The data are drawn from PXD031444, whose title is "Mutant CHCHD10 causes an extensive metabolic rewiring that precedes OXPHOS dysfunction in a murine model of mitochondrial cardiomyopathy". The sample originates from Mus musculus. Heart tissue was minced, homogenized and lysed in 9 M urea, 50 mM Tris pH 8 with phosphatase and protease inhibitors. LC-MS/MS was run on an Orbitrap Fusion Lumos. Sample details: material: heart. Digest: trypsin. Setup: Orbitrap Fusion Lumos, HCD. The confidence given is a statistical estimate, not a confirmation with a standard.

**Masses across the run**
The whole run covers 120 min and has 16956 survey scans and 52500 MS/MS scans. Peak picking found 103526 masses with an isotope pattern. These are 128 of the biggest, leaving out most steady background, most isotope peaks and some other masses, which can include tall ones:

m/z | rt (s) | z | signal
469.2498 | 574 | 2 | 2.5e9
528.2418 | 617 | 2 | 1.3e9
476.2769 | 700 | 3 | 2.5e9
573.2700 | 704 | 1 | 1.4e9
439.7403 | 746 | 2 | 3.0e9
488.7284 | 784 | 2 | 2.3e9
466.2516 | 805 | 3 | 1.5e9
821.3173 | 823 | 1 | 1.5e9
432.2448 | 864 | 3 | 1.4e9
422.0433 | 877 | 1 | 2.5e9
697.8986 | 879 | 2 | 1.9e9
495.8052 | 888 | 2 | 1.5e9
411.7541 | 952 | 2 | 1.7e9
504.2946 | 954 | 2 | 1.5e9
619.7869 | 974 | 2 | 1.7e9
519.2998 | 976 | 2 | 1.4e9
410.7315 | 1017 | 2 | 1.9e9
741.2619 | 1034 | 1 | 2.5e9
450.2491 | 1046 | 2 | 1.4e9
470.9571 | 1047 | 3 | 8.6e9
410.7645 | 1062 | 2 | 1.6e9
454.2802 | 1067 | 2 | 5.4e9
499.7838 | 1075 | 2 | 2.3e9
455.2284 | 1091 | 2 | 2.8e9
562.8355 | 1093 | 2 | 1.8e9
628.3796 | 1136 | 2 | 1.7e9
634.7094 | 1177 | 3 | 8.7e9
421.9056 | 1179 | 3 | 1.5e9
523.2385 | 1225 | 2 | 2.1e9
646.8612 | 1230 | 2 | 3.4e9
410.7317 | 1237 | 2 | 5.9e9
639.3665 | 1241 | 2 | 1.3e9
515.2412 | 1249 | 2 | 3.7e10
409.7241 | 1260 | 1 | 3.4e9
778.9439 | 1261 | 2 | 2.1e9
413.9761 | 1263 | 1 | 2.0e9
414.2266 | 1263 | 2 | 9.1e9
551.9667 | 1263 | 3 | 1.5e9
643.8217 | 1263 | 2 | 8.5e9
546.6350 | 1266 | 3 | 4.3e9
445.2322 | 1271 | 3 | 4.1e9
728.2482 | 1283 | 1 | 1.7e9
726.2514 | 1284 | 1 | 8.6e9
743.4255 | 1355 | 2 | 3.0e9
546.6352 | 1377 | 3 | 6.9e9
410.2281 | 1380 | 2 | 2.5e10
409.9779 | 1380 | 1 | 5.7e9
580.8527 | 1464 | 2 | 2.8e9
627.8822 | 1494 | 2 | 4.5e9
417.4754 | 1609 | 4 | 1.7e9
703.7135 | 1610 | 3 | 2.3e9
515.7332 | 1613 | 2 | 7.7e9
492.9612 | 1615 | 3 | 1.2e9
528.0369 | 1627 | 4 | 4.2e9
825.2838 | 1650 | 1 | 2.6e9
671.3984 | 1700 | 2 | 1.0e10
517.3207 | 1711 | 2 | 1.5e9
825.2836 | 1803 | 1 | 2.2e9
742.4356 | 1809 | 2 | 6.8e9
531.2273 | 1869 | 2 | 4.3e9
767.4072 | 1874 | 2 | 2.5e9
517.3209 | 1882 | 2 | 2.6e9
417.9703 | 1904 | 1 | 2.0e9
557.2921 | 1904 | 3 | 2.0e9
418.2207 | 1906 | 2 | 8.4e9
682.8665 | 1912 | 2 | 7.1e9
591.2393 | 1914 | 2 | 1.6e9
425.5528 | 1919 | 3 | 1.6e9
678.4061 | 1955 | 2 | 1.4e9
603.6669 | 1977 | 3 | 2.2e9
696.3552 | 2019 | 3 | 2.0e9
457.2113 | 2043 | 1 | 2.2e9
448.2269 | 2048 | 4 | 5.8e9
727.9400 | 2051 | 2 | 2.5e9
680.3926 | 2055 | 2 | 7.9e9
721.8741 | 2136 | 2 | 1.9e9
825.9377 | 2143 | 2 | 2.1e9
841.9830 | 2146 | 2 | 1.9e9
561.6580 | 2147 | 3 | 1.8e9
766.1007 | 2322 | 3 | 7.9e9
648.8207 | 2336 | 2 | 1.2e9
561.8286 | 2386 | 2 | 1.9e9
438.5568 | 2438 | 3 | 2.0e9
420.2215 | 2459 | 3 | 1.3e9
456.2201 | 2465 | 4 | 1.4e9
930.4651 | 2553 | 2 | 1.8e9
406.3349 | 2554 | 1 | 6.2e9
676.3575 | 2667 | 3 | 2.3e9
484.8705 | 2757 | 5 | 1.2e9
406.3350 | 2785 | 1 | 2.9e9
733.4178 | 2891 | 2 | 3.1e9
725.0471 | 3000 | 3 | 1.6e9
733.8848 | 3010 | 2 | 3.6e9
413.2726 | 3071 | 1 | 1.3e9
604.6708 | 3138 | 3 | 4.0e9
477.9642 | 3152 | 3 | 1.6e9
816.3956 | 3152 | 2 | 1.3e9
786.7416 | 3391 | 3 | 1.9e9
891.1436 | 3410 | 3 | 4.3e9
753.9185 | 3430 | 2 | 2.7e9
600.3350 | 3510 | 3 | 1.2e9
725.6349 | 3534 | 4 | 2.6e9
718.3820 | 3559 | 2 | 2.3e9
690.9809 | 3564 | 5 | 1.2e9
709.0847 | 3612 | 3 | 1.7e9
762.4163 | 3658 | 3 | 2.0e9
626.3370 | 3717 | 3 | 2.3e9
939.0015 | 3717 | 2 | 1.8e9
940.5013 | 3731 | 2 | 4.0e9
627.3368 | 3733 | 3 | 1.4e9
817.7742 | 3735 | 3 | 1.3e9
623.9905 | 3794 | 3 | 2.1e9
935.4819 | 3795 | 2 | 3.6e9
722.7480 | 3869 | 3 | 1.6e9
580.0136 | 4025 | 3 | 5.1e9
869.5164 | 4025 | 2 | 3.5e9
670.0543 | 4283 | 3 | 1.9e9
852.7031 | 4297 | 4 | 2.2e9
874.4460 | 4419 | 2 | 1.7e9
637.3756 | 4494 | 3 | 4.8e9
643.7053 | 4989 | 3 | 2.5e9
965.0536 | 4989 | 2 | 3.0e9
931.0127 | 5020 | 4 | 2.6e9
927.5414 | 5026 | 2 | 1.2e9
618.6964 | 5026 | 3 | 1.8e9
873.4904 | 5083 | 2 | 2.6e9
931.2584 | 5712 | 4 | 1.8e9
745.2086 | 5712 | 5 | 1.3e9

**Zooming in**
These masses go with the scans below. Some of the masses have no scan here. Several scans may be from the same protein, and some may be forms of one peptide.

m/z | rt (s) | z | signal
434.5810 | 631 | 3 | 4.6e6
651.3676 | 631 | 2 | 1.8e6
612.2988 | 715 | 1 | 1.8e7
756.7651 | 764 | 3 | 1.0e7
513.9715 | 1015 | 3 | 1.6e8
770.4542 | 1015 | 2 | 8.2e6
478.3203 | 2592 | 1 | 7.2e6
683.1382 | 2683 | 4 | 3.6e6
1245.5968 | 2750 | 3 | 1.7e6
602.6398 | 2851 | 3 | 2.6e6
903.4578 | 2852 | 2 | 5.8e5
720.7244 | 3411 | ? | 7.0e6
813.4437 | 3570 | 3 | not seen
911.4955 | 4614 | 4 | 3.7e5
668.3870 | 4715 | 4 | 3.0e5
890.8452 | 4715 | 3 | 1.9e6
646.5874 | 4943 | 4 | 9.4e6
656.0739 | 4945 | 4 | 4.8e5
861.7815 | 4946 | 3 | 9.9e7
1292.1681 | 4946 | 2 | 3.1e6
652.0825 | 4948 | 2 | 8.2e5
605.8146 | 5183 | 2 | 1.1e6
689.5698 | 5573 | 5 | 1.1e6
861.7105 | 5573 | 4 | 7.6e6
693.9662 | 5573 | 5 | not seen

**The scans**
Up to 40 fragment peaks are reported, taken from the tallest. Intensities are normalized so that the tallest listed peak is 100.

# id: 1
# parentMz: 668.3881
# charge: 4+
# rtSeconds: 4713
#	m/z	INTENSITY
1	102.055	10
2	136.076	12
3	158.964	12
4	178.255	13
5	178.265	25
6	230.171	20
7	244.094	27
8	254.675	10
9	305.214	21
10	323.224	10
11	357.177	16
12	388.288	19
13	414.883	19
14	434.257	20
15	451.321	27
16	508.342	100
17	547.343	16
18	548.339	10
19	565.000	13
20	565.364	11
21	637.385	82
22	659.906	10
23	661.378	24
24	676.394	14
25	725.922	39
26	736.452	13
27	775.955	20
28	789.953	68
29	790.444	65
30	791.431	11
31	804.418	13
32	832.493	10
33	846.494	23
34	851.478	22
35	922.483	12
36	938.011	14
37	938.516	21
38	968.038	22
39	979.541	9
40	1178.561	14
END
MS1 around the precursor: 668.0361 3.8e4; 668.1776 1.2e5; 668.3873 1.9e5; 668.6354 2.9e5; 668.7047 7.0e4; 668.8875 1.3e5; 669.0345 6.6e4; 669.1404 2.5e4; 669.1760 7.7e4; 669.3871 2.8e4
Peak annotations: 451.321 is y1; 508.342 is y2; 254.675 is y2(2+); 637.385 is y3; 736.452 is y4; 851.478 is y5; 979.541 is y6; 434.257 is b1; 547.343 is b2; 661.378 is b3; 725.922 is b7(2+); 789.953 is b8(2+); 846.494 is b9(2+); 968.038 is b11(2+); 244.094 is NE internal; 357.177 is LNE internal; 548.339 is K[+304.2071]D internal; 676.394 is K[+304.2071]DQ internal; 102.055 is imm E; 305.214 is intact tag
Match: [+304.2071]-ELNELK[+304.2071]DQIQDVEGK[+304.2071]
Estimated probability: 99%
Also possible: none
Source protein: Isoform 2 of Leucine-rich repeat flightless-interacting protein 1 (Lrrfip1, Q3UZ39-2) (or a close relative)

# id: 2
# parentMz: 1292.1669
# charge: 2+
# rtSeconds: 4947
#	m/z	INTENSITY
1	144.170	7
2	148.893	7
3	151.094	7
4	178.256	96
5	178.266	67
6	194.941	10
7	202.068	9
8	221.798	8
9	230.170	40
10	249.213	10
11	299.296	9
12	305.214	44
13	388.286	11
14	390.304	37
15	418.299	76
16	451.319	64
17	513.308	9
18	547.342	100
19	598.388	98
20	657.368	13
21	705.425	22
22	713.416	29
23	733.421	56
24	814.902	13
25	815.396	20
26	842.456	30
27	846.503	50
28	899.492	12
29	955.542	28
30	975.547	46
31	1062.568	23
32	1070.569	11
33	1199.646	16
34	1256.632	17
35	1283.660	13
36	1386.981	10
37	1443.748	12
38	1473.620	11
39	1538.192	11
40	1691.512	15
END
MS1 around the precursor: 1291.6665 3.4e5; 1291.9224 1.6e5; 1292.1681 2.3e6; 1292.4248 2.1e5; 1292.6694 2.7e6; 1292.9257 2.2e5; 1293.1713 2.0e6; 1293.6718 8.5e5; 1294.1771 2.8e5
Peak annotations: 451.319 is y1; 598.388 is y2; 713.416 is y3; 842.456 is y4; 955.542 is y5; 1070.569 is y6; 1256.632 is y8; 418.299 is b1; 547.342 is b2; 733.421 is b3; 846.503 is b4; 975.547 is b5; 1199.646 is b7; 814.902 is b11(2+); 390.304 is a1; 705.425 is a3; 1283.660 is parent-NH3(2+); 305.214 is intact tag
Match: [+304.2071]-IEWLESHQDADIEDFK[+304.2071]
Estimated probability: 99%
Also possible: none
Source protein: Endoplasmic reticulum chaperone BiP (Hspa5, P20029)

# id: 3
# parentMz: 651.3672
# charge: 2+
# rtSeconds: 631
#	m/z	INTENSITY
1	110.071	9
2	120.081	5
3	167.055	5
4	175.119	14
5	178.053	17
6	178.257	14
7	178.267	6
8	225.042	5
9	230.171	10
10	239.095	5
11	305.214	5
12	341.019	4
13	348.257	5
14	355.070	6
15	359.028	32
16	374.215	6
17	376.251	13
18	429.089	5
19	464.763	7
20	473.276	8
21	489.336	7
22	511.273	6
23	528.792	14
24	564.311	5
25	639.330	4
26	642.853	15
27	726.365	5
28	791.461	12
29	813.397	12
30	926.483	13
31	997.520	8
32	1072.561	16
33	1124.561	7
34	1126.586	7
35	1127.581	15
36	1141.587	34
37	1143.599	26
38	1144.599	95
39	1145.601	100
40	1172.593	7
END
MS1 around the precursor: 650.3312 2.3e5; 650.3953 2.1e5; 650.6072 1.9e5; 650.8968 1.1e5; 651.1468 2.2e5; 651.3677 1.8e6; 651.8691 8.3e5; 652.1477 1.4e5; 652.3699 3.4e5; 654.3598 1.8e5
Peak annotations: 175.119 is y1; 374.215 is y3; 511.273 is y4; 639.330 is y5; 726.365 is y6; 813.397 is y7; 926.483 is y8; 376.251 is b1; 489.336 is b2; 791.461 is b5; 464.763 is b6(2+); 528.792 is b7(2+); 564.311 is b8(2+); 348.257 is a1; 642.853 is parent-NH3(2+); 110.071 is imm H; 305.214 is intact tag
Match: [+304.2071]-ALSSQHQAR
Estimated probability: 99%
Also possible: none
Source protein: Endoplasmic reticulum chaperone BiP (Hspa5, P20029)

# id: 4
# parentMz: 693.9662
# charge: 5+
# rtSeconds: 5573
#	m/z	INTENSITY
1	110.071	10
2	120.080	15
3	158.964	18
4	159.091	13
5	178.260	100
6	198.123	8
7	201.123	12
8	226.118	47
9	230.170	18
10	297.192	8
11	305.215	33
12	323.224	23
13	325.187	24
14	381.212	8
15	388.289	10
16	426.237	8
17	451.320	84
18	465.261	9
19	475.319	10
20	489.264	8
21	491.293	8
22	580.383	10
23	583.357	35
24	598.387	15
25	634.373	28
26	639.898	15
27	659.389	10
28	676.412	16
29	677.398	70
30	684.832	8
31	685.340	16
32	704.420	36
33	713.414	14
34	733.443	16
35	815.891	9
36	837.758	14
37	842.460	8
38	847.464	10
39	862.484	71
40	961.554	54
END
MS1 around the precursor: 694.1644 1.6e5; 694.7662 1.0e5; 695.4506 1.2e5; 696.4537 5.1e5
Against scan 2, this peptide measures about 882.48 Da heavier. The peaks in common include that scan's y1, y2, y3 and y4.
Peak annotations: 451.320 is y1; 598.387 is y2; 713.414 is y3; 842.460 is y4; 815.891 is y11(2+); 475.319 is b2; 583.357 is b5(2+); 639.898 is b6(2+); 704.420 is b7(2+); 837.758 is b16(3+); 110.071 is imm H; 120.080 is imm F; 159.091 is imm W; 305.215 is intact tag
Match: [+304.2071]-AVEEK[+304.2071]IEWLESHQDADIEDFK[+304.2071], carrying a sodium ion in place of a proton (+21.982 Da) at an undetermined site
Estimated probability: 90%
Also possible: none
Source protein: Endoplasmic reticulum chaperone BiP (Hspa5, P20029)

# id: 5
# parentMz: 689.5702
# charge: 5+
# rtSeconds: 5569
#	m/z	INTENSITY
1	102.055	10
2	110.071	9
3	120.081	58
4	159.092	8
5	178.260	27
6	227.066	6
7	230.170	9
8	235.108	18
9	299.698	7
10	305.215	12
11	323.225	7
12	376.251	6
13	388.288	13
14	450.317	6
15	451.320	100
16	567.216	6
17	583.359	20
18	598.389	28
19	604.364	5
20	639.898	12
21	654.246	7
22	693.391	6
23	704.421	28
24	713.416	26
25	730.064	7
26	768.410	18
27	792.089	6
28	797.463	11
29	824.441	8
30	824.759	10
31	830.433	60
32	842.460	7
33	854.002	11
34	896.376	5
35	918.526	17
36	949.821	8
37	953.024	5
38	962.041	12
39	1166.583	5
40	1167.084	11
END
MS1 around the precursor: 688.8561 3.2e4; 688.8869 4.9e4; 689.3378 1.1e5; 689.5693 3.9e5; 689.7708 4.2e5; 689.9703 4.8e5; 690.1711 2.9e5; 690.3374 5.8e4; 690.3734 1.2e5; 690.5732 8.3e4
Compared with scan 4, the neutral mass is about 21.98 Da lighter. The peaks in common include scan 4's b5(2+), b6(2+), b7(2+), y1, y2, y3 and y4. Shifted by that mass, divided by the ion's charge: scan 4's b16(3+) to 830.433.
Peak annotations: 451.320 is y1; 598.389 is y2; 299.698 is y2(2+); 713.416 is y3; 842.460 is y4; 376.251 is b1; 604.364 is b3; 583.359 is b5(2+); 639.898 is b6(2+); 704.421 is b7(2+); 797.463 is b8(2+); 854.002 is b9(2+); 918.526 is b10(2+); 962.041 is b11(2+); 730.064 is b13(3+); 768.410 is b14(3+); 792.089 is b15(3+); 830.433 is b16(3+); 824.441 is y4-H2O; 102.055 is imm E; 110.071 is imm H; 120.081 is imm F; 159.092 is imm W; 305.215 is intact tag
Match: [+304.2071]-AVEEK[+304.2071]IEWLESHQDADIEDFK[+304.2071]
Estimated probability: 99%
Also possible: none
Source protein: Endoplasmic reticulum chaperone BiP (Hspa5, P20029)

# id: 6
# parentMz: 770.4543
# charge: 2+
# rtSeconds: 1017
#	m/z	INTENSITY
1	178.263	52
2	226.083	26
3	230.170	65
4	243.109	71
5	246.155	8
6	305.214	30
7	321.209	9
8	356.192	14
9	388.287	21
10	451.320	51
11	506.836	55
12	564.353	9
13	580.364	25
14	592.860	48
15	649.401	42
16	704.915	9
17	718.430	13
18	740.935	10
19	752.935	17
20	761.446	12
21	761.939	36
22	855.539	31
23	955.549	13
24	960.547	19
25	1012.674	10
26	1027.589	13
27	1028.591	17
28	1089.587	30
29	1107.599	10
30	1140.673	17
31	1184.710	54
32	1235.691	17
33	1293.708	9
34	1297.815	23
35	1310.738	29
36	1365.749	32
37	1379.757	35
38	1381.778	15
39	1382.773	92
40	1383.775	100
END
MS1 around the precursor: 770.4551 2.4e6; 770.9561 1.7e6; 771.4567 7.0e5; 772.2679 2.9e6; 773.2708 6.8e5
Peak annotations: 451.320 is y1; 580.364 is y2; 1012.674 is y3; 564.353 is y4(2+); 1184.710 is y5; 592.860 is y5(2+); 1297.815 is y6; 649.401 is y6(2+); 243.109 is b2; 356.192 is b3; 960.547 is b6; 1089.587 is b7; 704.915 is y7-NH3(2+); 226.083 is b2-NH3; 761.446 is parent-H2O(2+); 761.939 is parent-NH3(2+); 305.214 is intact tag
Match: NQIGDK[+304.2071]EK[+304.2071]
Estimated probability: 99%
Also possible: none
Source protein: Endoplasmic reticulum chaperone BiP (Hspa5, P20029)

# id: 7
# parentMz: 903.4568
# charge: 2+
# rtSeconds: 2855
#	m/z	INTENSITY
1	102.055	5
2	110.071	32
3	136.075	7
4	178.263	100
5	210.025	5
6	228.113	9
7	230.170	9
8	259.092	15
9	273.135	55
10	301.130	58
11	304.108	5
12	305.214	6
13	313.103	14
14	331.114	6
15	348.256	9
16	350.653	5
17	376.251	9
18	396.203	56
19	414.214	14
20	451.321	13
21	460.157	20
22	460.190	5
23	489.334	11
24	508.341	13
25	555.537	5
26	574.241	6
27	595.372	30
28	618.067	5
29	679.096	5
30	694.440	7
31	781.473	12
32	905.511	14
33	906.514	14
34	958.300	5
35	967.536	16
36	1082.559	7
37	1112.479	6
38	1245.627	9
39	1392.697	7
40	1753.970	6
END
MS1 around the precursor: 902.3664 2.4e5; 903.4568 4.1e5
Peak annotations: 451.321 is y1; 508.341 is y2; 595.372 is y3; 694.440 is y4; 781.473 is y5; 967.536 is y7; 1082.559 is y8; 1245.627 is y9; 1392.697 is y10; 301.130 is b2; 414.214 is b3; 396.203 is b3-H2O; 273.135 is a2; 102.055 is imm E; 110.071 is imm H; 136.075 is imm Y; 305.214 is intact tag
Match: HYLFYDGESVSGK[+304.2071]
Estimated probability: 99%
Also possible: none
Source protein: Vacuolar protein sorting-associated protein 26A (Vps26a, P40336)

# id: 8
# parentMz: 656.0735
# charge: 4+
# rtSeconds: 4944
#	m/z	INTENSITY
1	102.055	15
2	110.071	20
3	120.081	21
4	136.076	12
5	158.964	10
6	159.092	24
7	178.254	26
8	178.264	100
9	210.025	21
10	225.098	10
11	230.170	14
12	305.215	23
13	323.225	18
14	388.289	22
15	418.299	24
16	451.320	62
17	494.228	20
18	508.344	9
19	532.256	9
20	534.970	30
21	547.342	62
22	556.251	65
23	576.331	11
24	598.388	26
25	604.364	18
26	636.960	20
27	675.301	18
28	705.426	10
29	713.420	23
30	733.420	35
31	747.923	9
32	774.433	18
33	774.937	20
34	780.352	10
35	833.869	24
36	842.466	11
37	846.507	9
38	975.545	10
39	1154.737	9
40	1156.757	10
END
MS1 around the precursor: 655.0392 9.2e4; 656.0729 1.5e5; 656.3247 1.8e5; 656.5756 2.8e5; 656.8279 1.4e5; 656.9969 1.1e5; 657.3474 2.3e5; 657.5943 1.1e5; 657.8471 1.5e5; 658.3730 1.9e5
Against scan 2, this peptide measures about 37.95 Da heavier. Recurring here: that scan's b2, b3, b4, b5, y1, y2, y3 and y4. Shifted by that mass, divided by the ion's charge: that scan's b11(2+) to 833.869.
Peak annotations: 451.320 is y1; 598.388 is y2; 713.420 is y3; 842.466 is y4; 780.352 is y10(2+); 418.299 is b1; 547.342 is b2; 733.420 is b3; 846.507 is b4; 975.545 is b5; 833.869 is b11(2+); 705.426 is a3; 225.098 is SH internal; 102.055 is imm E; 110.071 is imm H; 120.081 is imm F; 159.092 is imm W; 305.215 is intact tag
Match: [+304.2071]-IEWLESHQDADIEDFK[+304.2071] with a calcium ion in place of two protons (+37.947 Da) (unlocalised)
Estimated probability: 90%
Also possible: none
Source protein: Endoplasmic reticulum chaperone BiP (Hspa5, P20029)

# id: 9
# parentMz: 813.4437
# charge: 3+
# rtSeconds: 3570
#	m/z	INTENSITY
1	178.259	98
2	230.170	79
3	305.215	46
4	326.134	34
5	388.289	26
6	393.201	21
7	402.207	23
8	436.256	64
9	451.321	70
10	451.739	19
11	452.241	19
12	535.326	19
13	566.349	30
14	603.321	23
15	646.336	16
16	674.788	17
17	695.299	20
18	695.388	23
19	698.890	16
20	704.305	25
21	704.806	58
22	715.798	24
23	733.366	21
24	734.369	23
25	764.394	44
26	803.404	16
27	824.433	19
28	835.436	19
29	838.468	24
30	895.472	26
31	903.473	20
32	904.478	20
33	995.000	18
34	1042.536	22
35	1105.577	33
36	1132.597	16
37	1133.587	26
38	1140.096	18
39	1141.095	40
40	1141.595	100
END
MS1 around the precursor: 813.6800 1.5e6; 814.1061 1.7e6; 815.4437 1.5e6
Peak annotations: 451.321 is y1; 566.349 is y2; 695.388 is y3; 824.433 is y4; 895.472 is y5; 1042.536 is y6; 436.256 is b1; 535.326 is b2; 764.394 is b4; 835.436 is b5; 698.890 is b7(2+); 305.215 is intact tag
Match: [+304.2071]-MVNDAEK[+304.2071]FAEEDK[+304.2071]
Estimated probability: 99%
Also possible: none
Source protein: Endoplasmic reticulum chaperone BiP (Hspa5, P20029)

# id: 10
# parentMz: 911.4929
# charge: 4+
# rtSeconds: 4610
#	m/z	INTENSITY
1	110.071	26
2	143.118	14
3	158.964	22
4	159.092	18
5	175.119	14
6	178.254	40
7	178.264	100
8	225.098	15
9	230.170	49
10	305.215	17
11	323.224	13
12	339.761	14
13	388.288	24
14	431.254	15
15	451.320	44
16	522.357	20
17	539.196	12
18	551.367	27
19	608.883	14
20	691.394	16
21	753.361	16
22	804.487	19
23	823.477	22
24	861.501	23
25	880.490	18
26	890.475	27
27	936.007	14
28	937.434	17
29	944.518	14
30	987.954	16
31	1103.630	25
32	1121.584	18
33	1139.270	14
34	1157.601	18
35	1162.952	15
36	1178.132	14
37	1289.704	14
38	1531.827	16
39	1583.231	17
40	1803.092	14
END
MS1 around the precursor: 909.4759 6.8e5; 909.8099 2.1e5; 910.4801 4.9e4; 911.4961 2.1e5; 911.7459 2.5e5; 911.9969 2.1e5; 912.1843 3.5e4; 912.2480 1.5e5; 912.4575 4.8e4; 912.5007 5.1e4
Peak annotations: 451.320 is y1; 522.357 is y2; 551.367 is y4(2+); 608.883 is y5(2+); 880.490 is y10(2+); 944.518 is y11(2+); 861.501 is b5; 431.254 is b5(2+); 1103.630 is b7; 1289.704 is b8; 1531.827 is b10; 936.007 is y11-NH3(2+); 143.118 is a2; 691.394 is EEK[+304.2071] internal; 110.071 is imm H; 159.092 is imm W; 305.215 is intact tag
Match: AVEEK[+304.2071]IEWLESHQDADIEDFK[+304.2071]AK[+304.2071]
Estimated probability: 99%
Also possible: none
Source protein: Endoplasmic reticulum chaperone BiP (Hspa5, P20029)

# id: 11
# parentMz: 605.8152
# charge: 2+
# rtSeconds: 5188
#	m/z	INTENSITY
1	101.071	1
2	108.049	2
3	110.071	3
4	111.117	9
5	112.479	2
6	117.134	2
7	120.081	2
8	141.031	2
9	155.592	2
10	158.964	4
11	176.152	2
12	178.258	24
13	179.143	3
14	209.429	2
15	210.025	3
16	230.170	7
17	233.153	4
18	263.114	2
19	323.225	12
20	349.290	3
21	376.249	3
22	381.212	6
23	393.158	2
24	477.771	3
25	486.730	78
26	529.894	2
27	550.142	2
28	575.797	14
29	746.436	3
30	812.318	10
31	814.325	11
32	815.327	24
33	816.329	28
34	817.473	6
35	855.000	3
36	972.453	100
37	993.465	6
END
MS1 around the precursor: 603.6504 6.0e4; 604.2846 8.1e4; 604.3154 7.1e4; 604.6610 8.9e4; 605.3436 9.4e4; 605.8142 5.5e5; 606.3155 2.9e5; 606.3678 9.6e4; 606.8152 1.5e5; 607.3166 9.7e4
Peak annotations: no assignments
Match: no confident match

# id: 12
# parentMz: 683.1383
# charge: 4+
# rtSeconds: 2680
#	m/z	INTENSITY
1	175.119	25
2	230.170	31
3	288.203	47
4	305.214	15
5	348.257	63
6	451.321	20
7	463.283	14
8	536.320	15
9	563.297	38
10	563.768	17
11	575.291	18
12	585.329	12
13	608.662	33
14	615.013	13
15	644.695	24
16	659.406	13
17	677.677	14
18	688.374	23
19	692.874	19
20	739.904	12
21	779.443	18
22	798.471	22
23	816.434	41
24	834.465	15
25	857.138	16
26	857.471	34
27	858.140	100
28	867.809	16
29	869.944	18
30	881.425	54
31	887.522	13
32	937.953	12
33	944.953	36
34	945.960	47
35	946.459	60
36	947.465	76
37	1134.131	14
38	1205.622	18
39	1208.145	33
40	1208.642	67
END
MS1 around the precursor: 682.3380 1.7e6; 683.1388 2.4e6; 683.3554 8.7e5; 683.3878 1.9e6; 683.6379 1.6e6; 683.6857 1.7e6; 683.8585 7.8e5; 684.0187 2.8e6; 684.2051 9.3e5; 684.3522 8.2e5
Peak annotations: 451.321 is y1; 798.471 is y4; 779.443 is y8(2+); 615.013 is y10(3+); 1134.131 is y14(2+); 463.283 is b2; 659.406 is b4; 887.522 is b6; 692.874 is b10(2+); 644.695 is b12(3+); 348.257 is a1; 305.214 is intact tag
Match: [+304.2071]-ASPVVEERPDK[+304.2071]DFAEK[+304.2071]
Estimated probability: 90%
Also possible: none
Source protein: Isoform 2 of Leucine-rich repeat flightless-interacting protein 1 (Lrrfip1, Q3UZ39-2) (or a close relative)

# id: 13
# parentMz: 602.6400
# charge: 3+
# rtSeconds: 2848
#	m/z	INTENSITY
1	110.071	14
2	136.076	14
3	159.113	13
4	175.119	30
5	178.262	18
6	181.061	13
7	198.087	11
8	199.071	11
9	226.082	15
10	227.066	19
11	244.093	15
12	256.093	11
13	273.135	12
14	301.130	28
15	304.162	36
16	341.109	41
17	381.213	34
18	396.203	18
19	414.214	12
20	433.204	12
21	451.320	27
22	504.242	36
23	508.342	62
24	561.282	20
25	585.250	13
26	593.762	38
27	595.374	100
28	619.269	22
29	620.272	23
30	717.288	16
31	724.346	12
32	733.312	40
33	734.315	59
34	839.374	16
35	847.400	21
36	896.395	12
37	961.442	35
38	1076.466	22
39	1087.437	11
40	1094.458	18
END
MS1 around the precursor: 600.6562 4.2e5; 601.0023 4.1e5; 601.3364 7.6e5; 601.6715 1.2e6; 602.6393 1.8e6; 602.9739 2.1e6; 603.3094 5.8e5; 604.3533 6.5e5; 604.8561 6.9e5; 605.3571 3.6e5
Same neutral mass as scan 7, in a different charge state and at about the same time. Recurring here: scan 7's b2, b3, y1, y2 and y3.
Peak annotations: 451.320 is y1; 508.342 is y2; 595.374 is y3; 301.130 is b2; 414.214 is b3; 561.282 is b4; 724.346 is b5; 839.374 is b6; 896.395 is b7; 396.203 is b3-H2O; 1094.458 is b9-H2O; 273.135 is a2; 110.071 is imm H; 136.076 is imm Y
Match: HYLFYDGESVSGK[+304.2071]
Estimated probability: 99%
Also possible: none
Source protein: Vacuolar protein sorting-associated protein 26A (Vps26a, P40336)

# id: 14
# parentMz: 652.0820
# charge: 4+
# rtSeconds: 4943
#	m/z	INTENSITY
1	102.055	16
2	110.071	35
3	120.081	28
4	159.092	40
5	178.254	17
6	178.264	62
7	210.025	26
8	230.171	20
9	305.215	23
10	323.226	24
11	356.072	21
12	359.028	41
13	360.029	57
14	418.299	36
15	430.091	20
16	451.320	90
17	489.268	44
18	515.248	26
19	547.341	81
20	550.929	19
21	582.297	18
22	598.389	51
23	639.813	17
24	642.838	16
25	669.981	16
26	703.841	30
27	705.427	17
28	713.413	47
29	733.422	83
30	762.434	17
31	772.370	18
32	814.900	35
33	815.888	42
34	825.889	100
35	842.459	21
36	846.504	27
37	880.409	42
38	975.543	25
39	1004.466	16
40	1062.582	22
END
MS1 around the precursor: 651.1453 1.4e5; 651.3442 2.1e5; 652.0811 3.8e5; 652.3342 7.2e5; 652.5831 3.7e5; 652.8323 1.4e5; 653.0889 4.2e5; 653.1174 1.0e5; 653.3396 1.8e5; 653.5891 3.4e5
Compared with scan 2, this peptide measures about 21.98 Da heavier. Shared peaks include that scan's b2, b3, b4, b5, y1, y2, y3 and y4. Shifted by that mass, divided by the ion's charge: that scan's b11(2+) to 825.889.
Peak annotations: 451.320 is y1; 598.389 is y2; 713.413 is y3; 842.459 is y4; 582.297 is y7(2+); 639.813 is y8(2+); 703.841 is y9(2+); 772.370 is y10(2+); 515.248 is y10(3+); 815.888 is y11(2+); 880.409 is y12(2+); 418.299 is b1; 547.341 is b2; 733.422 is b3; 846.504 is b4; 975.543 is b5; 1062.582 is b6; 825.889 is b11(2+); 1004.466 is b14(2+); 705.427 is a3; 102.055 is imm E; 110.071 is imm H; 120.081 is imm F; 159.092 is imm W; 305.215 is intact tag
Match: [+304.2071]-IEWLESHQDADIEDFK[+304.2071] plus a sodium ion in place of a proton (+21.982 Da), site not determined
Estimated probability: 90%
Also possible: none
Source protein: Endoplasmic reticulum chaperone BiP (Hspa5, P20029)

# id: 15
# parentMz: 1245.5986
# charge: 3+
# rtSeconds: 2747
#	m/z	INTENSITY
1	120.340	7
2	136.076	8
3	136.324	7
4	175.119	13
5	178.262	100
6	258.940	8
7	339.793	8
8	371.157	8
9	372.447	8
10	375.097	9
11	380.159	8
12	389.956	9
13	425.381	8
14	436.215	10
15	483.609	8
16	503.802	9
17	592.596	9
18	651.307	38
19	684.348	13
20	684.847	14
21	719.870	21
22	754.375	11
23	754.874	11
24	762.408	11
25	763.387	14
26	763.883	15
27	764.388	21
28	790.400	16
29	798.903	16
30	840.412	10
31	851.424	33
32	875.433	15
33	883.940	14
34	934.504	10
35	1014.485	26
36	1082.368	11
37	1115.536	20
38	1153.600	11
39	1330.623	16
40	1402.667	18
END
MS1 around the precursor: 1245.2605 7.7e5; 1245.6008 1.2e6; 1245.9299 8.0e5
Peak annotations: no assignments
Match: unknown

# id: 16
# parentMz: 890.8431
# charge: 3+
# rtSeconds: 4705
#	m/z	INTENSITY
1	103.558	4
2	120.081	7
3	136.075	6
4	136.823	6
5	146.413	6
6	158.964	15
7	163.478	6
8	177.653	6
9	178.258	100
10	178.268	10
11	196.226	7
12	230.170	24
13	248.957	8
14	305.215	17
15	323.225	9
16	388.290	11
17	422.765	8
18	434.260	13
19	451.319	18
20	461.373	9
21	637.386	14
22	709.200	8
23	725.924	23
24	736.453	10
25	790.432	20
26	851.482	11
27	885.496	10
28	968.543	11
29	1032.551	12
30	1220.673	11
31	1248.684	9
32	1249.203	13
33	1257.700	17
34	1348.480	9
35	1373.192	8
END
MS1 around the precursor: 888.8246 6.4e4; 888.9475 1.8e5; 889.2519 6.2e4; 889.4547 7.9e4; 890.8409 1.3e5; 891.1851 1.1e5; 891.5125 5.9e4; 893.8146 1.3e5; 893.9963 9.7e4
The same neutral mass as scan 1, at another charge and at about the same time. The peaks in common include that scan's b1, b7(2+), y1, y3, y4 and y5.
Peak annotations: 451.319 is y1; 637.386 is y3; 736.453 is y4; 851.482 is y5; 1220.673 is y8; 434.260 is b1; 790.432 is b4; 725.924 is b7(2+); 885.496 is b5-H2O; 305.215 is intact tag
Match: [+304.2071]-ELNELK[+304.2071]DQIQDVEGK[+304.2071]
Estimated probability: 99%
Also possible: none
Source protein: Isoform 2 of Leucine-rich repeat flightless-interacting protein 1 (Lrrfip1, Q3UZ39-2) (or a close relative)

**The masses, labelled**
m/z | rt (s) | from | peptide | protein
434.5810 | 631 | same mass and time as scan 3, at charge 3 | [+304.2071]-ALSSQHQAR | Hspa5
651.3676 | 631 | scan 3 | [+304.2071]-ALSSQHQAR | Hspa5
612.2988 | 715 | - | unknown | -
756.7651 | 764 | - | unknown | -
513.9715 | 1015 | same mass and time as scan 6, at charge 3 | NQIGDK[+304.2071]EK[+304.2071] | Hspa5
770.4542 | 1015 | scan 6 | NQIGDK[+304.2071]EK[+304.2071] | Hspa5
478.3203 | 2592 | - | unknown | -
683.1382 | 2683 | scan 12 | [+304.2071]-ASPVVEERPDK[+304.2071]DFAEK[+304.2071] | Lrrfip1 (or a close relative)
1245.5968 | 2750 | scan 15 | unknown | -
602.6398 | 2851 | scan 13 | HYLFYDGESVSGK[+304.2071] | Vps26a
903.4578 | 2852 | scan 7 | HYLFYDGESVSGK[+304.2071] | Vps26a
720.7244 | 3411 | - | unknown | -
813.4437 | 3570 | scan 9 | [+304.2071]-MVNDAEK[+304.2071]FAEEDK[+304.2071] | Hspa5
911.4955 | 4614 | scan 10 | AVEEK[+304.2071]IEWLESHQDADIEDFK[+304.2071]AK[+304.2071] | Hspa5
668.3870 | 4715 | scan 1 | [+304.2071]-ELNELK[+304.2071]DQIQDVEGK[+304.2071] | Lrrfip1 (or a close relative)
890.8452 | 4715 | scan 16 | [+304.2071]-ELNELK[+304.2071]DQIQDVEGK[+304.2071] | Lrrfip1 (or a close relative)
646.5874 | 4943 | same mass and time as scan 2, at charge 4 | [+304.2071]-IEWLESHQDADIEDFK[+304.2071] | Hspa5
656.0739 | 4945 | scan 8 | [+304.2071]-IEWLESHQDADIEDFK[+304.2071] and a calcium ion in place of two protons (+37.947 Da), position not fixed by the fragments | Hspa5
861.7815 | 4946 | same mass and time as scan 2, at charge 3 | [+304.2071]-IEWLESHQDADIEDFK[+304.2071] | Hspa5
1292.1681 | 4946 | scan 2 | [+304.2071]-IEWLESHQDADIEDFK[+304.2071] | Hspa5
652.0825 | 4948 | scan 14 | [+304.2071]-IEWLESHQDADIEDFK[+304.2071] with a sodium ion in place of a proton (+21.982 Da); the site is not settled | Hspa5
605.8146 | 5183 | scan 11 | unknown | -
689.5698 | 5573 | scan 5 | [+304.2071]-AVEEK[+304.2071]IEWLESHQDADIEDFK[+304.2071] | Hspa5
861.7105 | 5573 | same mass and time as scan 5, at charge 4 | [+304.2071]-AVEEK[+304.2071]IEWLESHQDADIEDFK[+304.2071] | Hspa5
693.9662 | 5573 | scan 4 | [+304.2071]-AVEEK[+304.2071]IEWLESHQDADIEDFK[+304.2071] plus a sodium ion in place of a proton (+21.982 Da), site not determined | Hspa5

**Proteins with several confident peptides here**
- Scans 1, 12 and 16: 2 peptides of Isoform 2 of Leucine-rich repeat flightless-interacting protein 1 (Lrrfip1, Q3UZ39-2). These scans cover residues 196-211 and 254-268 of its 628 residues. Each could also come from a close relative.
- Scans 2, 3, 4, 5, 6, 8, 9, 10 and 14: 6 peptides of Endoplasmic reticulum chaperone BiP (Hspa5, P20029). These scans cover residues 299-307, 542-554, 575-582 and 598-620 of its 655 residues.